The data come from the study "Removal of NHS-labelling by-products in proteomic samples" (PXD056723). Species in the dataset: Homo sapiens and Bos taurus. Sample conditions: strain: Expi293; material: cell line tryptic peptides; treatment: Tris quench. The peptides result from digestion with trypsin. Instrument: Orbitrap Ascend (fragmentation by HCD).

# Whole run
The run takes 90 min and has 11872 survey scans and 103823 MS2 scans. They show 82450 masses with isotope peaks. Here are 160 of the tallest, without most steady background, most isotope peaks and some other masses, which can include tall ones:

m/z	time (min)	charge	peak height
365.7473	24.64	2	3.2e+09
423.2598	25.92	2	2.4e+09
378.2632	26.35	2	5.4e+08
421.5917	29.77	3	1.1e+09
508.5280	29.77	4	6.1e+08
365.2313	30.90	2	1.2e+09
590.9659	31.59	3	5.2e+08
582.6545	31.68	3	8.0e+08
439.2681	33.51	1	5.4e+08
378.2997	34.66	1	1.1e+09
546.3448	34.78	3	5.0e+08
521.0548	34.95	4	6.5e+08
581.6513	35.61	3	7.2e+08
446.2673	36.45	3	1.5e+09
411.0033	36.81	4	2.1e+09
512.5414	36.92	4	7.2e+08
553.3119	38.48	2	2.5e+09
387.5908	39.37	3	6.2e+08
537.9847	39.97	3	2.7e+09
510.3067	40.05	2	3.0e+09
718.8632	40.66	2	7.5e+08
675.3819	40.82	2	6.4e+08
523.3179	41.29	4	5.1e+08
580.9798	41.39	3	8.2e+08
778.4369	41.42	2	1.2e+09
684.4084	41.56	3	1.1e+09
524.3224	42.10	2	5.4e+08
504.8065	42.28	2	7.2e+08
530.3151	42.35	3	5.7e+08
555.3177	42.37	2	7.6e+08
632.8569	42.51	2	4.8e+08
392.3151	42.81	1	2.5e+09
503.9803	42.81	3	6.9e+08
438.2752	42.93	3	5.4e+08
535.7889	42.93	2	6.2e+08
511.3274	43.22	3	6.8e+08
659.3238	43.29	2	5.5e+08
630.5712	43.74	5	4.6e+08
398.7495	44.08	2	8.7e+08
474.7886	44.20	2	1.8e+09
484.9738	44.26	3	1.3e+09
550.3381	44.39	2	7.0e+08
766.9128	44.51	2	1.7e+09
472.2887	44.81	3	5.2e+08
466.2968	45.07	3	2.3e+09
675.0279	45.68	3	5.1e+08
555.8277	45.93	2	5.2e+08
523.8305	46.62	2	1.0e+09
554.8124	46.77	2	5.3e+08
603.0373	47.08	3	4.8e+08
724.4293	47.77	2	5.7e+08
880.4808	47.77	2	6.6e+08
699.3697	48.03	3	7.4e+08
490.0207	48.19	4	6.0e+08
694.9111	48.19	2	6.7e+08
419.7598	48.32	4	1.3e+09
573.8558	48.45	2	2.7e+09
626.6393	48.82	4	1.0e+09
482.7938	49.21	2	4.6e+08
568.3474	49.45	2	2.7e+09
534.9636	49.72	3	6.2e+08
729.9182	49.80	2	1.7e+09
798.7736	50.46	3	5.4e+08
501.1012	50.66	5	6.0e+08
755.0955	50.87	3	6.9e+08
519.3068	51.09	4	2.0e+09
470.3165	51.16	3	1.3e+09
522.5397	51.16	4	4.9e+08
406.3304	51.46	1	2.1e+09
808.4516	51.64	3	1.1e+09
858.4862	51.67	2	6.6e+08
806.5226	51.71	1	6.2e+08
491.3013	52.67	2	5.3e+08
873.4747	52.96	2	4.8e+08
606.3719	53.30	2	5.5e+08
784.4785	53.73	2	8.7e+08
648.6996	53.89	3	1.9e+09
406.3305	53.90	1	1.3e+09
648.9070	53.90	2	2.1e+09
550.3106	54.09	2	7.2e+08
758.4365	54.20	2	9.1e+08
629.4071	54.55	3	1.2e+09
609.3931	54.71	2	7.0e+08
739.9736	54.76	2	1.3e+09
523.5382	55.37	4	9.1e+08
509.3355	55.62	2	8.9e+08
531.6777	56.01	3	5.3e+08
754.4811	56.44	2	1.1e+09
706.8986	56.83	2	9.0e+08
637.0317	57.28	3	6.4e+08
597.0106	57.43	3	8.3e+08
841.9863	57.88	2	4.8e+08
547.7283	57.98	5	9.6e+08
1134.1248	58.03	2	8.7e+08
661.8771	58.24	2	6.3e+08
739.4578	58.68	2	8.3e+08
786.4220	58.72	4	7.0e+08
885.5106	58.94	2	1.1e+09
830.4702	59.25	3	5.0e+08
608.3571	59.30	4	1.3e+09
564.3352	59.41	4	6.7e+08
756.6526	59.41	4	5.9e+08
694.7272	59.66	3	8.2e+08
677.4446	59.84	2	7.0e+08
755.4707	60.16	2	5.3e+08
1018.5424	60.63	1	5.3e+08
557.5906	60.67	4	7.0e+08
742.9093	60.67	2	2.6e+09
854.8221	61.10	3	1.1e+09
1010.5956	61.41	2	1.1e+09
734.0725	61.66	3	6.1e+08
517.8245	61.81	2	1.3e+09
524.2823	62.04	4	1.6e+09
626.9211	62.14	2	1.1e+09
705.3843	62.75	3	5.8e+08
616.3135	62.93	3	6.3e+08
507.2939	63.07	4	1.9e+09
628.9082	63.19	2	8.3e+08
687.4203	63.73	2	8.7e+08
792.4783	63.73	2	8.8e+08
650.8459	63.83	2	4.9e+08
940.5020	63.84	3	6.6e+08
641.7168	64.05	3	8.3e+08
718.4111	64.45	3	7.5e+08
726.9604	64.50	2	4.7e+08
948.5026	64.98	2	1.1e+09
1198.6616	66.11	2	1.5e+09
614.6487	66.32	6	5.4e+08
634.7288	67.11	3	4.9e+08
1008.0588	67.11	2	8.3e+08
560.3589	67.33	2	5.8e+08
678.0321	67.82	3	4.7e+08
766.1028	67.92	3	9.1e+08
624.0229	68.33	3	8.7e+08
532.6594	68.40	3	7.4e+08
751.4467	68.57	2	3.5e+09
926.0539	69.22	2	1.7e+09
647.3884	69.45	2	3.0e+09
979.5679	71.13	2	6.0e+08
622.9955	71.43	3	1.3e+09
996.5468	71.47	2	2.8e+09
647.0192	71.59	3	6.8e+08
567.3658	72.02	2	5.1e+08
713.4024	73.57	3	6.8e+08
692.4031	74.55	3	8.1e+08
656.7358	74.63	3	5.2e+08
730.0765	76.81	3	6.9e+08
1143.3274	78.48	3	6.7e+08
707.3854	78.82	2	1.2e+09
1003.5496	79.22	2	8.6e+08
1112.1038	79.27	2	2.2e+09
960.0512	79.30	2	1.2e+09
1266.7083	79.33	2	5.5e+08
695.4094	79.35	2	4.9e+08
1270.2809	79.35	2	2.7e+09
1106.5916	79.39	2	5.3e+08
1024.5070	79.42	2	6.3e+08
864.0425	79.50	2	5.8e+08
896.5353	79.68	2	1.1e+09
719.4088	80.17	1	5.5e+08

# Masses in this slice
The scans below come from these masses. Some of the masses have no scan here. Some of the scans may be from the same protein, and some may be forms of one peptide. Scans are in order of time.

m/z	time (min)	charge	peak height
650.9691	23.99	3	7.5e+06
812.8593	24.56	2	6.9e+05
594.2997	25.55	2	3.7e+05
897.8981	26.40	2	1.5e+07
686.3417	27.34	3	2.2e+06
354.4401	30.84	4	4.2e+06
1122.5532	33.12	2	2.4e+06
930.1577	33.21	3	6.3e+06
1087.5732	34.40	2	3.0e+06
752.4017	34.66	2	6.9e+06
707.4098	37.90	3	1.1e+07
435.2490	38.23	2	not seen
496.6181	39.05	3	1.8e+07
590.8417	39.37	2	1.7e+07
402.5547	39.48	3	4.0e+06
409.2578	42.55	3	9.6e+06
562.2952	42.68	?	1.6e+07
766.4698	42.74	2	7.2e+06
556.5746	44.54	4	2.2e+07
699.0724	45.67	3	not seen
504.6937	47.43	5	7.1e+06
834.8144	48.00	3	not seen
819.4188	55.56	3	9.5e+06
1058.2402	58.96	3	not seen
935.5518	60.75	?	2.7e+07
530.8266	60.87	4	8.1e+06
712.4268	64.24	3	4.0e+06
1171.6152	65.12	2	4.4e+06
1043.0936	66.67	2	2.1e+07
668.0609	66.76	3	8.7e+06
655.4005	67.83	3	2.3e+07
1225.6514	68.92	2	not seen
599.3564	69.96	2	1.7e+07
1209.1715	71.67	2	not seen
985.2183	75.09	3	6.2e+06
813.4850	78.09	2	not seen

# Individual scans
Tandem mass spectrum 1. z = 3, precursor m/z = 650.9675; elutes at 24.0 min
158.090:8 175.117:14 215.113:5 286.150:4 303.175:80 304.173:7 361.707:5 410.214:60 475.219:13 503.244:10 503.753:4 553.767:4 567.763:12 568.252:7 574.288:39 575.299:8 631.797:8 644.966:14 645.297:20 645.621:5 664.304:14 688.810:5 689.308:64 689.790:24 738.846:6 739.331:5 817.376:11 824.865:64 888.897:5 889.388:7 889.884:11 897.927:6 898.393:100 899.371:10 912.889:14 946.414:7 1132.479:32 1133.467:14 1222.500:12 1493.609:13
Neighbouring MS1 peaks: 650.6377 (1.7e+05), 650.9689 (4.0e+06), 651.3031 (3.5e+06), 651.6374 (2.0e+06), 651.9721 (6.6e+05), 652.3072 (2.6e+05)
Assignment: [+304.2071]-REGGDGEEQDVGDAGR [99%]
Source protein: Leucine-rich repeat-containing protein 47 (LRRC47, Q8N1G4)
Peak assignments: 158.090 [y1-NH3+], 175.117 [y1+], 215.113 [y2-NH3+], 286.150 [y3-NH3+], 303.175 [y3+], 410.214 [b5++], 475.219 [y5+], 503.244 [b7++], 567.763 [b8++], 574.288 [y6+], 631.797 [b9++], 644.966 [parent-H2O+++], 645.297 [parent-NH3+++], 689.308 [y7+], 738.846 [b11++], 817.376 [y8+], 824.865 [b13++], 888.897 [b15++], 946.414 [y9+], 1132.479 [y11+]

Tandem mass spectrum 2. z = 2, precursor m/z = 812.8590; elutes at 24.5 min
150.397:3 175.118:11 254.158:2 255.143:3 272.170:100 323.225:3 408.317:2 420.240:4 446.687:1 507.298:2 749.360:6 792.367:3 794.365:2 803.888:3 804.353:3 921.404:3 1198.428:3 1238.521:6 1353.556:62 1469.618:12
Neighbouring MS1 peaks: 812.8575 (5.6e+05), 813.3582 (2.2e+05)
Assignment: [+304.2071]-DNEEETTDDPR [99%]
Source protein: Cell division cycle 5-like protein (CDC5L, Q99459)
Peak assignments: 175.118 [y1+], 254.158 [y2-H2O+], 255.143 [y2-NH3+], 272.170 [y2+], 420.240 [b1+], 792.367 [b4+], 804.353 [parent-NH3++], 921.404 [b5+], 1238.521 [b8+], 1353.556 [b9+]

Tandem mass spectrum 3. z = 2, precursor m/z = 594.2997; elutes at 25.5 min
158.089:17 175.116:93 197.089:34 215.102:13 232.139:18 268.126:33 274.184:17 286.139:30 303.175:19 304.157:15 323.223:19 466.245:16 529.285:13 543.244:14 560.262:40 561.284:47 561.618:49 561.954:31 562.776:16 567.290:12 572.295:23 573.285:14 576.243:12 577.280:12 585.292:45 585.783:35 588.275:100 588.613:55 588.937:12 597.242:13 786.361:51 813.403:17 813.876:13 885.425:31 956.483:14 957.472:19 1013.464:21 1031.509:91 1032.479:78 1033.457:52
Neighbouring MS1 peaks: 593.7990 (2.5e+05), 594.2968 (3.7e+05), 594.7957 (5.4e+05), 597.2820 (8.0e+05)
Assignment: [+42.0106]-ATAVSRPC[+57.0215]AGR [55%]; else another sequence or form [45%]
Source protein: Nucleoporin NDC1 (NDC1, Q9BTX1), if the peptide is right
Peak assignments: 158.089 [y1-NH3+], 175.116 [y1+], 197.089 [b2-H2O+], 215.102 [b2+], 232.139 [y2+], 268.126 [b3-H2O+], 286.139 [b3+], 303.175 [y3+], 543.244 [y5-NH3+], 560.262 [y5+], 585.292 [parent-H2O++], 585.783 [parent-NH3++], 786.361 [y7-NH3+], 885.425 [b8+], 956.483 [y9-NH3+], 1013.464 [b10+]

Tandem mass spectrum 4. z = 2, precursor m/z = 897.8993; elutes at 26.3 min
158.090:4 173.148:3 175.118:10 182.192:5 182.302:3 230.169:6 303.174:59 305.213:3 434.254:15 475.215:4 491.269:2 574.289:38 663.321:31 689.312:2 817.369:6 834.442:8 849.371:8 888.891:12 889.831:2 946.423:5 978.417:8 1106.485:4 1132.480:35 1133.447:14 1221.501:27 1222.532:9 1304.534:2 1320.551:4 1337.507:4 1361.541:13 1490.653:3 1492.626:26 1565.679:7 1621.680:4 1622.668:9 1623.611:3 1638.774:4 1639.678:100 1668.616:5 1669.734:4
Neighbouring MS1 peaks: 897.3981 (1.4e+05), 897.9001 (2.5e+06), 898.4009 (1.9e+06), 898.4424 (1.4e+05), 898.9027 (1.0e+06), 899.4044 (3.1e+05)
Relative to scan 1, the neutral mass is about 156.10 Da lighter. Recurring here: scan 1's y1+, y3+, y5+, y6+, y7+, y8+, y9+ and y11+.
Assignment: [+304.2071]-EGGDGEEQDVGDAGR [99%]
Source protein: Leucine-rich repeat-containing protein 47 (LRRC47, Q8N1G4)
Peak assignments: 158.090 [y1-NH3+], 175.118 [y1+], 303.174 [y3+], 305.213 [whole tag], 434.254 [b1+], 475.215 [y5+], 491.269 [b2+], 574.289 [y6+], 663.321 [b4+], 689.312 [y7+], 817.369 [y8+], 849.371 [b6+], 888.891 [parent-H2O++], 946.423 [y9+], 978.417 [b7+], 1106.485 [b8+], 1132.480 [y11+], 1221.501 [b9+], 1304.534 [y13+], 1320.551 [b10+], 1361.541 [y14+], 1492.626 [b12+]

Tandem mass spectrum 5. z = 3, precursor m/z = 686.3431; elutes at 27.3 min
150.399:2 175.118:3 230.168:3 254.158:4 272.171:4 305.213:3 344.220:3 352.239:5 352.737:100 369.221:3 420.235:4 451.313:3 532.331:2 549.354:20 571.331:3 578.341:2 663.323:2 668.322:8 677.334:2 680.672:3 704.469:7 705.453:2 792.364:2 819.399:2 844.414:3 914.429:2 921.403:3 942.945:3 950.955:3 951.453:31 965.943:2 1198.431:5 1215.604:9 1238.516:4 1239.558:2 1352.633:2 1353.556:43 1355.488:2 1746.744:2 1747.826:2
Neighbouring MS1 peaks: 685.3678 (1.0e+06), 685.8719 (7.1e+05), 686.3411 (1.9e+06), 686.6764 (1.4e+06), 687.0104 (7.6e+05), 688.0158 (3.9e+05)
Compared with scan 2, the neutral mass is about 432.30 Da heavier. The peaks in common include that scan's b1+, b4+, b5+, b8+ and b9+. Shifted by that mass: that scan's y2+ to 704.469 (y3+ here).
Assignment: [+304.2071]-DNEEETTDDPRK[+304.2071] [99%]
Source protein: Cell division cycle 5-like protein (CDC5L, Q99459)
Peak assignments: 254.158 [internal PR], 305.213 [whole tag], 344.220 [y3-NH3++], 352.737 [y3++], 420.235 [b1+], 451.313 [y1+], 663.323 [b3+], 680.672 [parent-NH3+++], 704.469 [y3+], 792.364 [b4+], 819.399 [y11++], 921.403 [b5+], 1238.516 [b8+], 1353.556 [b9+]

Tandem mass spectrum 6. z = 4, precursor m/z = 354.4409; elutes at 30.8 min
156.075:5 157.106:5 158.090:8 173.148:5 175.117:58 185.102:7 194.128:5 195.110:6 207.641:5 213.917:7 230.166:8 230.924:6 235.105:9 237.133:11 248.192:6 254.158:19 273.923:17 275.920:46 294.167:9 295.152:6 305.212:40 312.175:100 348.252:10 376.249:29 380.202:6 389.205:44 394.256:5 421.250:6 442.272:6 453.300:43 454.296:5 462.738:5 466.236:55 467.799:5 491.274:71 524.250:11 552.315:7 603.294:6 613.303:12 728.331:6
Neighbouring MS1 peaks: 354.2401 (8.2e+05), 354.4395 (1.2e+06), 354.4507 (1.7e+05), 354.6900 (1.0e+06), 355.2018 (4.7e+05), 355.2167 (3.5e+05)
Assignment: [+304.2071]-ADFPRPDHR [99%]
Source protein: Scaffold attachment factor B2 (SAFB2, Q14151)
Peak assignments: 157.106 [y1-H2O+], 158.090 [y1-NH3+], 175.117 [y1+], 254.158 [internal PR], 294.167 [y2-H2O+], 295.152 [y2-NH3+], 305.212 [whole tag], 312.175 [y2+], 348.252 [a1+], 376.249 [b1+], 380.202 [y6-H2O++], 389.205 [y6++], 462.738 [y7++], 466.236 [internal PRPD], 491.274 [b2+], 524.250 [y4+], 603.294 [internal PRPDH]

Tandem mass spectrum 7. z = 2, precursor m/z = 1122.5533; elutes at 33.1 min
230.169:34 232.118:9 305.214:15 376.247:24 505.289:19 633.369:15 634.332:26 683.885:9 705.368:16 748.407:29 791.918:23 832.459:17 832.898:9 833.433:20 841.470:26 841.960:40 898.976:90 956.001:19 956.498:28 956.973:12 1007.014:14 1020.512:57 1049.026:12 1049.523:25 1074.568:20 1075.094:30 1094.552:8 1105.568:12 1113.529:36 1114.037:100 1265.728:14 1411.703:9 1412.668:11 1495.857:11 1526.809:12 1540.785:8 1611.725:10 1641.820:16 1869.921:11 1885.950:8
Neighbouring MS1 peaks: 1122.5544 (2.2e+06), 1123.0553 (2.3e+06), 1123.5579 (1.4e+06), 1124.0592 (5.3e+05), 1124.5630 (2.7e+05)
Assignment: [+304.2071]-AEEAQK[+304.2071]TESVDNEGE [99%]
Source protein: High mobility group nucleosome-binding domain-containing protein 3 (HMGN3, Q15651)
Peak assignments: 305.214 [whole tag], 376.247 [b1+], 505.289 [b2+], 634.332 [b3+], 683.885 [b7++], 705.368 [b4+], 748.407 [b8++], 791.918 [b9++], 832.459 [b10-H2O++], 833.433 [b5+], 841.470 [b10++], 898.976 [b11++], 956.001 [b12++], 956.498 [b12++ iso1], 1020.512 [b13++], 1049.026 [b14++], 1049.523 [b14++ iso1], 1113.529 [parent-H2O++], 1114.037 [parent-NH3++], 1265.728 [b6+], 1411.703 [y10+]

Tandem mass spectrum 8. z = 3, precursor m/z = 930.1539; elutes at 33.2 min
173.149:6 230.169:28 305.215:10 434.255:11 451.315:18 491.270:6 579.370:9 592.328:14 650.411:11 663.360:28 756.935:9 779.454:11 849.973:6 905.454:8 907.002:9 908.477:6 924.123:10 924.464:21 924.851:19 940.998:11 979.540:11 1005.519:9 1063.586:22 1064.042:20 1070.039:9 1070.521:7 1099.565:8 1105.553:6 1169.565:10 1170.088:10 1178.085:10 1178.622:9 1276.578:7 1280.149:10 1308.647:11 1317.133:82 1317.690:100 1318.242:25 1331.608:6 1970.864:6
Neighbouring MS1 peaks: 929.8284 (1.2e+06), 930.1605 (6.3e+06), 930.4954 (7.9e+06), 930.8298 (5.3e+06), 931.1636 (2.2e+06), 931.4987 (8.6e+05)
Assignment: [+304.2071]-EGTAPSENGETK[+304.2071]AEEAQK[+304.2071] [99%]
Source protein: High mobility group nucleosome-binding domain-containing protein 3 (HMGN3, Q15651)
Peak assignments: 305.215 [whole tag], 434.255 [b1+], 451.315 [y1+], 491.270 [b2+], 579.370 [y2+], 592.328 [b3+], 650.411 [y3+], 663.360 [b4+], 756.935 [y8++], 779.454 [y4+], 849.973 [y10++], 907.002 [y11++], 940.998 [b13++], 979.540 [y6+], 1005.519 [b14++], 1063.586 [y14++], 1070.039 [b15++], 1105.553 [b16++], 1169.565 [b17++], 1276.578 [b10+]

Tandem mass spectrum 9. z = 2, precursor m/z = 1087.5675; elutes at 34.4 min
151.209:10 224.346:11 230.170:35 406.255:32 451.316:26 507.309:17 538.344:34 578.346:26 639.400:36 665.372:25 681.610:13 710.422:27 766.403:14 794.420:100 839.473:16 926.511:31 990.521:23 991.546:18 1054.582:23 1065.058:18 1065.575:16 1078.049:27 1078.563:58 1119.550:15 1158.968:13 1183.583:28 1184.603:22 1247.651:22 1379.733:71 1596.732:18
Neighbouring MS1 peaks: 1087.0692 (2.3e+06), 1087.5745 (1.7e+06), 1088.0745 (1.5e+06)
Assignment: no reliable match
Part of the spectrum fits: [+304.2071]-TTASEPVEQSEATSK[+304.2071] (2+), giving 507.309 [b2+], 578.346 [b3+], 639.400 [y3+], 794.420 [b5+], 839.473 [y5+], 926.511 [y6+], 1247.651 [b9+], 1379.733 [y10+]

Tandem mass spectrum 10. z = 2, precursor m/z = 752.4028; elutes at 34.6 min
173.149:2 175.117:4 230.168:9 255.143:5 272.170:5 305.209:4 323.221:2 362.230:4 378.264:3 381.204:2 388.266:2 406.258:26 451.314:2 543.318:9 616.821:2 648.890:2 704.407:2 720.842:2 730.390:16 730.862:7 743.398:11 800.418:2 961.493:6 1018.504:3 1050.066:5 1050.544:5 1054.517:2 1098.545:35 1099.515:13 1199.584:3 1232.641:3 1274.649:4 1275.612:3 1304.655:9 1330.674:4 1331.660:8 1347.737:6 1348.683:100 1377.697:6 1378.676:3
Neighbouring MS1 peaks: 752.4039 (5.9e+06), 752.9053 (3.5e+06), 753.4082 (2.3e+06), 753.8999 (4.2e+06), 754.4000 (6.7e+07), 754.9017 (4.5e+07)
Assignment: [+304.2071]-TPSNGAEGLTPR [99%]
Source protein: Cell division cycle 5-like protein (CDC5L, Q99459)
Peak assignments: 175.117 [y1+], 255.143 [y2-NH3+], 272.170 [y2+], 305.209 [whole tag], 378.264 [a1+], 406.258 [b1+], 543.318 [y5+], 743.398 [y7+], 800.418 [y8+], 961.493 [b7+], 1018.504 [b8+], 1098.545 [y11+], 1232.641 [b10+]

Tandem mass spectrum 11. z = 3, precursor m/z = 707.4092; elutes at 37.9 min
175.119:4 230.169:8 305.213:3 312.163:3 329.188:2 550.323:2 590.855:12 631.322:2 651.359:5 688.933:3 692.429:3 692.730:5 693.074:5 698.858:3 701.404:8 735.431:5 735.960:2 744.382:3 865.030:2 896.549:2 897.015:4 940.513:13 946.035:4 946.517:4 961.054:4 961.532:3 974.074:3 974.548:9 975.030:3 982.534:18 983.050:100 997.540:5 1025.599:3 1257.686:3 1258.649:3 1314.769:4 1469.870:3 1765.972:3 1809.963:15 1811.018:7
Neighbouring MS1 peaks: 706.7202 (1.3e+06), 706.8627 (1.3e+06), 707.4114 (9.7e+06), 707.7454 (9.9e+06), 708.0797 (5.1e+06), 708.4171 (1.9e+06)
Assignment: [+304.2071]-SGTTPK[+304.2071]PVINSTPGR [99%]
Source protein: Cell division cycle 5-like protein (CDC5L, Q99459)
Peak assignments: 175.119 [y1+], 305.213 [whole tag], 312.163 [y3-NH3+], 329.188 [y3+], 550.323 [b3+], 590.855 [b6++], 631.322 [y6+], 651.359 [b4+], 688.933 [b8++], 701.404 [parent-H2O+++], 735.431 [y11++], 744.382 [y7+], 940.513 [y9+], 1469.870 [y11+]

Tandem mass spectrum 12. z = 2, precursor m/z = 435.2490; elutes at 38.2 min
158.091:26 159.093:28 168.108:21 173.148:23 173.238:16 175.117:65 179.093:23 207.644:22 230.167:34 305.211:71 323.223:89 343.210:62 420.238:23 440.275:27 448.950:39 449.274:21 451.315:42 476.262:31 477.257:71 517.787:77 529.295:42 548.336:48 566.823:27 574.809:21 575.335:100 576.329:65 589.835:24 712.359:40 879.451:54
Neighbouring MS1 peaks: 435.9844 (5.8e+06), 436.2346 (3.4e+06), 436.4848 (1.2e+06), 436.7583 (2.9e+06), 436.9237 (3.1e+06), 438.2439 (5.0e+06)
Assignment: unknown

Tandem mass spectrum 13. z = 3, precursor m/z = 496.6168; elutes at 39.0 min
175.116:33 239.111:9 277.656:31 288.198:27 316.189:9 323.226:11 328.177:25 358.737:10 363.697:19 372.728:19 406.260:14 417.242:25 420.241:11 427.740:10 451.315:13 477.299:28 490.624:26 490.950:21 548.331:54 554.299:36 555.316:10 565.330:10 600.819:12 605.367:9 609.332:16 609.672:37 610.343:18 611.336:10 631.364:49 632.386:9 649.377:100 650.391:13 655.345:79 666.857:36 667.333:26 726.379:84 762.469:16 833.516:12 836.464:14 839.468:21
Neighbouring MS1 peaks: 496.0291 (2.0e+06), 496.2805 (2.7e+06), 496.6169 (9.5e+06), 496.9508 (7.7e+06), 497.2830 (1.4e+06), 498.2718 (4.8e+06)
Assignment: [+304.2071]-TAATLATHELR [99%]
Source protein: Leucine-rich repeat-containing protein 47 (LRRC47, Q8N1G4)
Peak assignments: 175.116 [y1+], 239.111 [internal TH], 277.656 [y4++], 288.198 [y2+], 328.177 [y5++], 363.697 [y6++], 406.260 [b1+], 417.242 [y3+], 420.241 [y7++], 477.299 [b2+], 490.624 [parent-H2O+++], 490.950 [parent-NH3+++], 548.331 [b3+], 554.299 [y4+], 600.819 [b9++], 631.364 [b4-H2O+], 649.377 [b4+], 655.345 [y5+], 726.379 [y6+], 762.469 [b5+], 833.516 [b6+], 839.468 [y7+]

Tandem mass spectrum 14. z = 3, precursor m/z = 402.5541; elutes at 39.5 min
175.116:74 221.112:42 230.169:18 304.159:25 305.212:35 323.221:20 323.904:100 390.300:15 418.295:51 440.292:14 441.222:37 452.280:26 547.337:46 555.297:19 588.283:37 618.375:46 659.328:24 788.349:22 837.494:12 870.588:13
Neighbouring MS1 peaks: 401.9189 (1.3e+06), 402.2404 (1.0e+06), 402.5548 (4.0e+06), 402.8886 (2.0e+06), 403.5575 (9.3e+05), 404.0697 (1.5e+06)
Assignment: [+304.2071]-LEAFHER [99%]
Source protein: Scaffold attachment factor B2 (SAFB2, Q14151)
Peak assignments: 175.116 [y1+], 221.112 [y3++], 304.159 [y2+], 305.212 [whole tag], 390.300 [a1+], 418.295 [b1+], 441.222 [y3+], 547.337 [b2+], 588.283 [y4+], 618.375 [b3+], 659.328 [y5+]

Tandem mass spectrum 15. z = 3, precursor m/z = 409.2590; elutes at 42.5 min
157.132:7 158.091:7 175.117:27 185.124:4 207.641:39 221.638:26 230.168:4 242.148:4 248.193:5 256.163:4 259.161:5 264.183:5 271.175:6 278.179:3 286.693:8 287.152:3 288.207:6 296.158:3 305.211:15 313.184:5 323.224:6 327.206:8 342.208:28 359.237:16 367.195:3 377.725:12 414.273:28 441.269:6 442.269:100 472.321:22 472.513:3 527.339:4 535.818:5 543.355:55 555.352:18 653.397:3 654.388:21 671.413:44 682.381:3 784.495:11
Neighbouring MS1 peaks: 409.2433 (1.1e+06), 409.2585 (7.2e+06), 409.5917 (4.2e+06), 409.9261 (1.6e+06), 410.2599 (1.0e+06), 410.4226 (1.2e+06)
Assignment: [+304.2071]-HIQALAIR [99%]
Source protein: Insulin-degrading enzyme (IDE, P14735)
Peak assignments: 158.091 [y1-NH3+], 175.117 [y1+], 221.638 [b1++], 242.148 [internal IQ], 256.163 [internal ALA], 271.175 [y2-NH3+], 278.179 [b2++], 305.211 [whole tag], 313.184 [internal IQA], 342.208 [b3++], 359.237 [y3+], 377.725 [b4++], 414.273 [a1+], 442.269 [b1+], 472.321 [y4+], 543.355 [y5+], 555.352 [b2+], 654.388 [y6-NH3+], 671.413 [y6+], 784.495 [y7+]

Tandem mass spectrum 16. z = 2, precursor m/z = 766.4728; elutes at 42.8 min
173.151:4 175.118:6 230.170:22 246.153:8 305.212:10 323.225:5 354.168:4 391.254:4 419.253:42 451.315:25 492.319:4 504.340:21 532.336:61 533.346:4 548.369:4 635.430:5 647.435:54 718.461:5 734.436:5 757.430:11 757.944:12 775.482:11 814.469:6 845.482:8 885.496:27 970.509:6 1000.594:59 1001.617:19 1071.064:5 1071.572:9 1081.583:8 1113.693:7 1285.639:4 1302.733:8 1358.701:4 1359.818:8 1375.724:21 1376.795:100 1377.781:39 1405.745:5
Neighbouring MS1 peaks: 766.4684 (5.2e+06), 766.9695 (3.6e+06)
Assignment: [+304.2071]-NIPQGAPVK[+304.2071] [99%]
Source protein: NAD(P) transhydrogenase, mitochondrial (NNT, Q13423)
Peak assignments: 305.212 [whole tag], 391.254 [a1+], 419.253 [b1+], 451.315 [y1+], 504.340 [a2+], 532.336 [b2+], 647.435 [y3+], 718.461 [y4+], 757.944 [parent-NH3++], 775.482 [y5+], 814.469 [b5+], 885.496 [b6+], 1000.594 [y7+], 1113.693 [y8+]

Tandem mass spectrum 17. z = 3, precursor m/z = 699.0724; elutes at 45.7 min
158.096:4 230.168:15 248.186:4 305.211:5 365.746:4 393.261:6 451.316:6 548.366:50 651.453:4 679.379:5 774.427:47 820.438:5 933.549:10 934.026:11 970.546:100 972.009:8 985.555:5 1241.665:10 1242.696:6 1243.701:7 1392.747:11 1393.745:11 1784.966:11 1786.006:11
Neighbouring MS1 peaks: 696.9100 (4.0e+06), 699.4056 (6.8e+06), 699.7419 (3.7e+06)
Assignment: none found

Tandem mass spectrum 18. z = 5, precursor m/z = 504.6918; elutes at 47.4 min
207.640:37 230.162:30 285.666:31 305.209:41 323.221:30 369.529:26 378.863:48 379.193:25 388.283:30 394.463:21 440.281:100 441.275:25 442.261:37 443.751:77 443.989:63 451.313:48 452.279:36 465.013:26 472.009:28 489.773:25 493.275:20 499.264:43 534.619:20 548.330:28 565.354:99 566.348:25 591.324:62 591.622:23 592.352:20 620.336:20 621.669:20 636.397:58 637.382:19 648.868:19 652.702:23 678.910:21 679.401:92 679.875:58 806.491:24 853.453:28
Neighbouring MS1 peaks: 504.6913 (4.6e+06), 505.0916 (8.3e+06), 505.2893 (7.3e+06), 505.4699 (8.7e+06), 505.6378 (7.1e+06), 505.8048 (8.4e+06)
Assignment: no peptide assigned

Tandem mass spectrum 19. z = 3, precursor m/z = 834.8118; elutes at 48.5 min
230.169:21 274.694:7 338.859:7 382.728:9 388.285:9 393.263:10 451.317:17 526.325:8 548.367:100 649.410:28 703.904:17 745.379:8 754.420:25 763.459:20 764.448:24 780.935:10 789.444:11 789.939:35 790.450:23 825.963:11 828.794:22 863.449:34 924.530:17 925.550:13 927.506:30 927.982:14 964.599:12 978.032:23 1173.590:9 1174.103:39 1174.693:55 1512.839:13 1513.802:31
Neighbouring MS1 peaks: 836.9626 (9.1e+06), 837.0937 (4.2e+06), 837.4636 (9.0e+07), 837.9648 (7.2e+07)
Assignment: [+304.2071]-K[+304.2071]LNSPEETAFQTPK[+304.2071] [90%]
Source protein: Nucleoporin NDC1 (NDC1, Q9BTX1)
Peak assignments: 274.694 [y2++], 451.317 [y1+], 548.367 [y2+], 649.410 [y3+], 703.904 [b7++], 754.420 [b8++], 780.935 [b9-H2O++], 789.939 [b9++], 828.794 [parent-H2O+++], 924.530 [y5+], 927.506 [b11++], 978.032 [b12++]

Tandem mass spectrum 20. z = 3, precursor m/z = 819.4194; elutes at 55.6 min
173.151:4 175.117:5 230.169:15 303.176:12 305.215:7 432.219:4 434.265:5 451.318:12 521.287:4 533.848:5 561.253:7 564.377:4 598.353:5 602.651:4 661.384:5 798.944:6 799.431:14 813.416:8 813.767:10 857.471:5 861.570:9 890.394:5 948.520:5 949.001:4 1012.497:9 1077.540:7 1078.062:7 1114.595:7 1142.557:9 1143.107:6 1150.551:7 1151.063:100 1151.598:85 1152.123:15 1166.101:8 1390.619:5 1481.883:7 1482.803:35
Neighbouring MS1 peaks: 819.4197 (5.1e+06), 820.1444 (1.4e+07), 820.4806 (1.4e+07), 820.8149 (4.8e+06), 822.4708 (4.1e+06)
Assignment: [+304.2071]-ESLK[+304.2071]ELEEEAEEEQR [99%]
Source protein: Phosducin-like protein 3 (PDCL3, Q9H2J4)
Peak assignments: 175.117 [y1+], 303.176 [y2+], 305.215 [whole tag], 432.219 [y3+], 434.265 [b1+], 521.287 [b2+], 533.848 [b4++], 561.253 [y4+], 598.353 [b5++], 813.416 [parent-H2O+++], 890.394 [y7+], 948.520 [b11++], 1077.540 [b13++], 1390.619 [y11+]

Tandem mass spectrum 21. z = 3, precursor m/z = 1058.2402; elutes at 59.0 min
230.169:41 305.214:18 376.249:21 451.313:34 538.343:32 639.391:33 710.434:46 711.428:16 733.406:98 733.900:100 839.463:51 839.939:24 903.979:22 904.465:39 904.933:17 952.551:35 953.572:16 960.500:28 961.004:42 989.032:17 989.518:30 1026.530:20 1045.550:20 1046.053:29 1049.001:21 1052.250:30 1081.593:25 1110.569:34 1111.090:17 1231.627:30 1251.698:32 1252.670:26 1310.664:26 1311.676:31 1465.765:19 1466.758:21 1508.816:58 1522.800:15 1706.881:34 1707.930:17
Assignment: [+304.2071]-AVK[+304.2071]EEGQ[+0.9840]DPDEIGIELEATSK[+304.2071] at M+1 [85%]; else another sequence or form [15%]
Source protein: Scaffold attachment factor B2 (SAFB2, Q14151)
Peak assignments: 305.214 [whole tag], 376.249 [b1+], 451.313 [y1+], 538.343 [y2+], 639.391 [y3+], 710.434 [y4+], 733.900 [b8++], 839.463 [y5+], 839.939 [b10++], 904.465 [b11++], 952.551 [y6+], 961.004 [b12++], 989.518 [b13++], 1046.053 [b14++], 1052.250 [parent-NH3+++], 1081.593 [y7+], 1110.569 [b15++], 1231.627 [b17++], 1251.698 [y9+], 1466.758 [b8+]

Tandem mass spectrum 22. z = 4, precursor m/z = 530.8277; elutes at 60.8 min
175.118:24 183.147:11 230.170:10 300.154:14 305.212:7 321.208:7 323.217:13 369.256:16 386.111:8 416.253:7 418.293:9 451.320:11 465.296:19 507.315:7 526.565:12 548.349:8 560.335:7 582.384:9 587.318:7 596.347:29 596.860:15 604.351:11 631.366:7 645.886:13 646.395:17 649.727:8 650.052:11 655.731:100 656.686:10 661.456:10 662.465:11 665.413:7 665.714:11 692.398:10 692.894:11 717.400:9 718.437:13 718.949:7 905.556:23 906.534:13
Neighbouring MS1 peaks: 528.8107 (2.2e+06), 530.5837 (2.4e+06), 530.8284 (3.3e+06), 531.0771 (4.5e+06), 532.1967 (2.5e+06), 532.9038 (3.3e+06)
Assignment: [+304.2071]-K[+304.2071]PIEDVLLSSVRR [90%]
Source protein: Phosducin-like protein 3 (PDCL3, Q9H2J4)
Peak assignments: 175.118 [y1+], 305.212 [whole tag], 369.256 [b1++], 465.296 [y8++], 587.318 [y5-NH3+], 604.351 [y5+], 692.398 [y12++], 692.894 [y12++ iso1]

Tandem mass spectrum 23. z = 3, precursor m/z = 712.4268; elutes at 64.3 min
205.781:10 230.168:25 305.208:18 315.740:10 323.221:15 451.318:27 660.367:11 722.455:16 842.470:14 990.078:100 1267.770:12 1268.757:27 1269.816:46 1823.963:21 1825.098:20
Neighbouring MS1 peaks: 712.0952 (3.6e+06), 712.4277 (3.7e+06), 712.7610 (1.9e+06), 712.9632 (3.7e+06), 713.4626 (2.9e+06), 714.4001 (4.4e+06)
Assignment: unassigned

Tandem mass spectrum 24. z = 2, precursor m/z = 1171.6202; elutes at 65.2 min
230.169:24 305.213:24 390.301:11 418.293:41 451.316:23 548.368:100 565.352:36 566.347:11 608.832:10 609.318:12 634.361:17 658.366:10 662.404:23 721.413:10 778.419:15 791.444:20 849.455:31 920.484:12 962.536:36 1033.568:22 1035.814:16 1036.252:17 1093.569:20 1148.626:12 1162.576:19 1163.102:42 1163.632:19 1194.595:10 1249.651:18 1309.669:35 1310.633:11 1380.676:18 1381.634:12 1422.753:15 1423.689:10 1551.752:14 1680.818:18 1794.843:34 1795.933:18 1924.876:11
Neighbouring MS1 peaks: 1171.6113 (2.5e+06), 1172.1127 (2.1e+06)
Assignment: [+304.2071]-LSESGAIMTDLEENPK[+304.2071] [99%]
Source protein: Phosducin-like protein 3 (PDCL3, Q9H2J4)
Peak assignments: 305.213 [whole tag], 390.301 [a1+], 418.293 [b1+], 451.316 [y1+], 548.368 [y2+], 634.361 [b3+], 662.404 [y3+], 721.413 [b4+], 778.419 [b5+], 791.444 [y4+], 849.455 [b6+], 920.484 [y5+], 962.536 [b7+], 1033.568 [y6+], 1093.569 [b8+], 1148.626 [y7+], 1163.102 [parent-NH3++], 1249.651 [y8+], 1309.669 [b10+], 1380.676 [y9+], 1422.753 [b11+], 1551.752 [b12+], 1680.818 [b13+], 1794.843 [b14+]

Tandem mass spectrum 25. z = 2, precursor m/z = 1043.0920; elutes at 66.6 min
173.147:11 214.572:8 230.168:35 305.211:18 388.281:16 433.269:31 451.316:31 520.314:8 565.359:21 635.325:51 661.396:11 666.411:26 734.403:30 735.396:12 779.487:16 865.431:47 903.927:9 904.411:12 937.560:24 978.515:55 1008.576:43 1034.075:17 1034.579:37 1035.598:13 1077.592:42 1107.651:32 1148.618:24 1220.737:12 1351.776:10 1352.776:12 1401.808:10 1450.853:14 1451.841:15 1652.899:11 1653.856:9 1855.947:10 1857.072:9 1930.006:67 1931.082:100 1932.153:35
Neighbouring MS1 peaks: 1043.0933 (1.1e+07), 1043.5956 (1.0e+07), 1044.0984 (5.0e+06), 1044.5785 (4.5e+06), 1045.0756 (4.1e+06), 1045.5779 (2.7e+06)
Assignment: [+304.2071]-QSDVMIVAGTLTNK[+304.2071] [99%]
Source protein: NADH dehydrogenase [ubiquinone] iron-sulfur protein 7, mitochondrial (NDUFS7, O75251)
Peak assignments: 305.211 [whole tag], 433.269 [b1+], 451.316 [y1+], 565.359 [y2+], 635.325 [b3+], 666.411 [y3+], 734.403 [b4+], 779.487 [y4+], 865.431 [b5+], 937.560 [y6+], 978.515 [b6+], 1008.576 [y7+], 1034.075 [parent-H2O++], 1034.579 [parent-NH3++], 1077.592 [b7+], 1107.651 [y8+], 1148.618 [b8+], 1220.737 [y9+], 1351.776 [y10+], 1352.776 [y10+ iso1], 1450.853 [y11+], 1652.899 [y13+]

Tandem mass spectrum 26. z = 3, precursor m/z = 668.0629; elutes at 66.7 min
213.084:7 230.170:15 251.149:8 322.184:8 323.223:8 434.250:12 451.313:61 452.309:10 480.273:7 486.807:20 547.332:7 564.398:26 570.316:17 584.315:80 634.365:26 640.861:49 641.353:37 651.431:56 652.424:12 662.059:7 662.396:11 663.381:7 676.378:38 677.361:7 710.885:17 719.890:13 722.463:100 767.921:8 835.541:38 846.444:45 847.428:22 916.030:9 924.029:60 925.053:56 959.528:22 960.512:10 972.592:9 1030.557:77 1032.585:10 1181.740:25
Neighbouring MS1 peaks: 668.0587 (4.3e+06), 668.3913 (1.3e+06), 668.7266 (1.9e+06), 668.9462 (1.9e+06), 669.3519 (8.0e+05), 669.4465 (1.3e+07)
Assignment: [+304.2071]-ELSPDIAHLASLK[+304.2071] [99%]
Source protein: Leucine-rich repeat-containing protein 47 (LRRC47, Q8N1G4)
Peak assignments: 213.084 [internal PD], 251.149 [internal HL], 322.184 [internal IAH], 434.250 [b1+], 451.313 [y1+], 486.807 [y6++], 547.332 [b2+], 564.398 [y2+], 584.315 [b8++], 634.365 [b3+], 640.861 [b9++], 651.431 [y3+], 662.059 [parent-H2O+++], 662.396 [parent-NH3+++], 676.378 [b10++], 710.885 [b11-H2O++], 719.890 [b11++], 722.463 [y4+], 835.541 [y5+], 846.444 [b5+], 959.528 [b6+], 972.592 [y6+], 1030.557 [b7+]

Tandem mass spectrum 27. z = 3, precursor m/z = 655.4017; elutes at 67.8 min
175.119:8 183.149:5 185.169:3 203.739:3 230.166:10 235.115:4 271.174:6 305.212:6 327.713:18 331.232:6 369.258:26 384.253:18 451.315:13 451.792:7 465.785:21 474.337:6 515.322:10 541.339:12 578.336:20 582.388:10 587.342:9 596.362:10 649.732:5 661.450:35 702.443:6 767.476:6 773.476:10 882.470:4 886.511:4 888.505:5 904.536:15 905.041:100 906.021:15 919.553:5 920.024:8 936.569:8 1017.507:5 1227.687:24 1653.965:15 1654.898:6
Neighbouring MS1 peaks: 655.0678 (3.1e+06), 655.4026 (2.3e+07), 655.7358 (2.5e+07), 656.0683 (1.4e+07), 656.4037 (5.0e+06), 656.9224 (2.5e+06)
Assignment: [+304.2071]-K[+304.2071]PIEDVLLSSVR [99%]
Source protein: Phosducin-like protein 3 (PDCL3, Q9H2J4)
Peak assignments: 175.119 [y1+], 305.212 [whole tag], 369.258 [b1++], 474.337 [b3++], 596.362 [b5++], 649.732 [parent-NH3+++], 702.443 [b7++], 773.476 [y7+], 888.505 [y8+], 1227.687 [y11+]

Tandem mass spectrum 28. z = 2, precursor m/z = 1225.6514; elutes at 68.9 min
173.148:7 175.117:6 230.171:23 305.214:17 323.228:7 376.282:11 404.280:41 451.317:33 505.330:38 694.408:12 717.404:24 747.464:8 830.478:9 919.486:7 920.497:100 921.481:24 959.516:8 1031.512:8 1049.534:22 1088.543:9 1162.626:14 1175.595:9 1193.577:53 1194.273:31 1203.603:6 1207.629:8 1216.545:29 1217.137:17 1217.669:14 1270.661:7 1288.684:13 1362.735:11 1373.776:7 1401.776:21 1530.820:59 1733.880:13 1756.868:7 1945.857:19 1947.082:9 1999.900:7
Assignment: [+304.2071]-VTPDIEESLLEPENEK[+304.2071] [99%]
Source protein: Scaffold attachment factor B2 (SAFB2, Q14151)
Peak assignments: 305.214 [whole tag], 376.282 [a1+], 404.280 [b1+], 451.317 [y1+], 505.330 [b2+], 694.408 [y3+], 717.404 [b4+], 830.478 [b5+], 920.497 [y5+], 959.516 [b6+], 1031.512 [y6-H2O+], 1049.534 [y6+], 1162.626 [y7+], 1175.595 [b8+], 1217.137 [parent-NH3++], 1270.661 [b9-H2O+], 1288.684 [b9+], 1362.735 [y9+], 1373.776 [a10+], 1401.776 [b10+], 1530.820 [b11+], 1733.880 [y12+]

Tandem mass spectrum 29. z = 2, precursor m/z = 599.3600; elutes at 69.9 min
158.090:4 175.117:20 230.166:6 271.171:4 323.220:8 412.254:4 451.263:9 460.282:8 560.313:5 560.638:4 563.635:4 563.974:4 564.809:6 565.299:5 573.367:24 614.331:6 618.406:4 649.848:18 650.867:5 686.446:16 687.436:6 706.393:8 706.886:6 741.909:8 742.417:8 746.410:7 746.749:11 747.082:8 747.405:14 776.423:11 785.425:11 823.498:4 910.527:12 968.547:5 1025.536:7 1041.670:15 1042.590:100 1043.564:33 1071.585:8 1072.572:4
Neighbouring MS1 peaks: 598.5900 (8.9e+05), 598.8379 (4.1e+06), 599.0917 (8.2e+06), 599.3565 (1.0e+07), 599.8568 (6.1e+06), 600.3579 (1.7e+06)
Assignment: [+304.2071]-SILEYLR [60%]; else another sequence or form [40%]
Source protein: Leucine-rich repeat-containing protein 47 (LRRC47, Q8N1G4), if the peptide is right
Peak assignments: 158.090 [y1-NH3+], 175.117 [y1+], 271.171 [y2-NH3+], 451.263 [y3+], 618.406 [b3+], 910.527 [b5+]

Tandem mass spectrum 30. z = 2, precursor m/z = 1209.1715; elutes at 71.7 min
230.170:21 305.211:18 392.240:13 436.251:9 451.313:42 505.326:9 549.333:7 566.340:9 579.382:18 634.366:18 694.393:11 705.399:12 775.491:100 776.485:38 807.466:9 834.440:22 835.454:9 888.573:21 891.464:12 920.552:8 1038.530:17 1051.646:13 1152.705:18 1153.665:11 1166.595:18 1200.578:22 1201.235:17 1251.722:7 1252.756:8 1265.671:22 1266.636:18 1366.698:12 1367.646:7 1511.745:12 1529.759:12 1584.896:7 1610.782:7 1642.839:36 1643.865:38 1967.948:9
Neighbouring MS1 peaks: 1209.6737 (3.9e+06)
Assignment: [+304.2071]-SLEAEGFQVTYLPVQK[+304.2071] [99%]
Source protein: Cysteine desulfurase (NFS1, Q9Y697)
Peak assignments: 305.211 [whole tag], 392.240 [b1+], 451.313 [y1+], 505.326 [b2+], 579.382 [y2+], 634.366 [b3+], 705.399 [b4+], 775.491 [y4+], 834.440 [b5+], 888.573 [y5+], 891.464 [b6+], 1038.530 [b7+], 1051.646 [y6+], 1166.595 [b8+], 1265.671 [b9+], 1366.698 [b10+], 1511.745 [b11-H2O+], 1529.759 [b11+], 1642.839 [b12+]

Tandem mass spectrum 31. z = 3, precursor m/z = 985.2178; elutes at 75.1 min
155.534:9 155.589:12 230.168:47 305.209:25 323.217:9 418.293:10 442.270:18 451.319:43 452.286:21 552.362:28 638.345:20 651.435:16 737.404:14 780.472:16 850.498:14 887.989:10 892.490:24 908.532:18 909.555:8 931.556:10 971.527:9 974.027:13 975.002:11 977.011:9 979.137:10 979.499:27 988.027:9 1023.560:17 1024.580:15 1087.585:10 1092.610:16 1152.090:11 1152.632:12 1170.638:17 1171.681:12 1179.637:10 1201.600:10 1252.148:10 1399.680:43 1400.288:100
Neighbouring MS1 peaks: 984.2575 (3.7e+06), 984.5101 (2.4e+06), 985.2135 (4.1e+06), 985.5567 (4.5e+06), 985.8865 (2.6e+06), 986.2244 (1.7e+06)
Assignment: [+304.2071]-FGEVLEISGK[+304.2071]DYVQEVTK[+304.2071] [99%]
Source protein: Phosducin-like protein 3 (PDCL3, Q9H2J4)
Peak assignments: 305.209 [whole tag], 451.319 [y1+], 452.286 [b1+], 552.362 [y2+], 638.345 [b3+], 651.435 [y3+], 737.404 [b4+], 780.472 [y4+], 850.498 [b5+], 887.989 [y10++], 892.490 [b11++], 908.532 [y5+], 974.027 [b12++], 1023.560 [b13++], 1087.585 [b14++], 1092.610 [b7+], 1152.090 [b15++], 1152.632 [y7-H2O+], 1170.638 [y7+], 1179.637 [b8+], 1252.148 [b17++]

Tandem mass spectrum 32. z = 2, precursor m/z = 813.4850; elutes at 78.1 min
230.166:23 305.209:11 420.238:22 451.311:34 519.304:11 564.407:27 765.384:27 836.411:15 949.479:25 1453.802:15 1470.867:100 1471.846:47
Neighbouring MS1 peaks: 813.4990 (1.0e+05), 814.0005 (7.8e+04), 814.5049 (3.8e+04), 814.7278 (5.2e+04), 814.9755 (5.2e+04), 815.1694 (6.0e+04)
Assignment: [+304.2071]-DVMDALILK[+304.2071] [99%]
Source protein: Leucine-rich repeat-containing protein 47 (LRRC47, Q8N1G4)
Peak assignments: 420.238 [b1+], 519.304 [b2+], 564.407 [y2+], 765.384 [b4+], 836.411 [b5+]

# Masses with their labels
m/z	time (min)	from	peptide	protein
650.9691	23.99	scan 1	[+304.2071]-REGGDGEEQDVGDAGR	LRRC47
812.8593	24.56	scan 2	[+304.2071]-DNEEETTDDPR	CDC5L
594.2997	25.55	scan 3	[+42.0106]-ATAVSRPC[+57.0215]AGR (uncertain)	NDC1, if the peptide is right
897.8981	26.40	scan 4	[+304.2071]-EGGDGEEQDVGDAGR	LRRC47
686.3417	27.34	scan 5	[+304.2071]-DNEEETTDDPRK[+304.2071]	CDC5L
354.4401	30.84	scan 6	[+304.2071]-ADFPRPDHR	SAFB2
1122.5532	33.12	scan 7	[+304.2071]-AEEAQK[+304.2071]TESVDNEGE	HMGN3
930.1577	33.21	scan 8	[+304.2071]-EGTAPSENGETK[+304.2071]AEEAQK[+304.2071]	HMGN3
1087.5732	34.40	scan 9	unknown	-
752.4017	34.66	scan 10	[+304.2071]-TPSNGAEGLTPR	CDC5L
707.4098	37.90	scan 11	[+304.2071]-SGTTPK[+304.2071]PVINSTPGR	CDC5L
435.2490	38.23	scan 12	unknown	-
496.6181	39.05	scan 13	[+304.2071]-TAATLATHELR	LRRC47
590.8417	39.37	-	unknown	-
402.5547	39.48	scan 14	[+304.2071]-LEAFHER	SAFB2
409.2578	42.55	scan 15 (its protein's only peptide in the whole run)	[+304.2071]-HIQALAIR	IDE (rests on one peptide)
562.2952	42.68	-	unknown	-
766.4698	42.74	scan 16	[+304.2071]-NIPQGAPVK[+304.2071]	NNT
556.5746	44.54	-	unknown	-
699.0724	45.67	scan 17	unknown	-
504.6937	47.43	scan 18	unknown	-
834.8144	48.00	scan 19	[+304.2071]-K[+304.2071]LNSPEETAFQTPK[+304.2071]	NDC1
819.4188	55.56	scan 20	[+304.2071]-ESLK[+304.2071]ELEEEAEEEQR	PDCL3
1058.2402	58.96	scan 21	[+304.2071]-AVK[+304.2071]EEGQ[+0.9840]DPDEIGIELEATSK[+304.2071] at M+1	SAFB2
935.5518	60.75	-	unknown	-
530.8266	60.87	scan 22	[+304.2071]-K[+304.2071]PIEDVLLSSVRR	PDCL3
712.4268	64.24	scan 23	unknown	-
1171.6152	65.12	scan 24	[+304.2071]-LSESGAIMTDLEENPK[+304.2071]	PDCL3
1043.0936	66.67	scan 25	[+304.2071]-QSDVMIVAGTLTNK[+304.2071]	NDUFS7
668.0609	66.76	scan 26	[+304.2071]-ELSPDIAHLASLK[+304.2071]	LRRC47
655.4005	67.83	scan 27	[+304.2071]-K[+304.2071]PIEDVLLSSVR	PDCL3
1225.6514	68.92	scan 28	[+304.2071]-VTPDIEESLLEPENEK[+304.2071]	SAFB2
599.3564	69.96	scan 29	[+304.2071]-SILEYLR (uncertain)	LRRC47, if the peptide is right
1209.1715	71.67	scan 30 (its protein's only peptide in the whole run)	[+304.2071]-SLEAEGFQVTYLPVQK[+304.2071]	NFS1 (rests on one peptide)
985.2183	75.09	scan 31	[+304.2071]-FGEVLEISGK[+304.2071]DYVQEVTK[+304.2071]	PDCL3
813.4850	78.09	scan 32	[+304.2071]-DVMDALILK[+304.2071]	LRRC47

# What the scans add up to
- Scans 1, 4, 13, 26 and 32: 5 peptides of Leucine-rich repeat-containing protein 47 (LRRC47, Q8N1G4). These scans cover residues 193-205, 291-306, 371-381 and 494-502 of its 583 residues. Scan 29 may belong here too.
- Scans 2, 5, 10 and 11: 4 peptides of Cell division cycle 5-like protein (CDC5L, Q99459). These scans cover residues 111-122 and 415-441 of its 802 residues.
- Scans 6, 14, 21 and 28: 4 peptides of Scaffold attachment factor B2 (SAFB2, Q14151). These scans cover residues 63-83, 200-215, 651-657 and 756-764 of its 953 residues.
- Scans 7 and 8: 2 peptides of High mobility group nucleosome-binding domain-containing protein 3 (HMGN3, Q15651). These scans cover residues 73-99 of its 99 residues.
- Scans 20, 22, 24, 27 and 31: 5 peptides of Phosducin-like protein 3 (PDCL3, Q9H2J4). These scans cover residues 24-38, 91-108 and 198-226 of its 239 residues.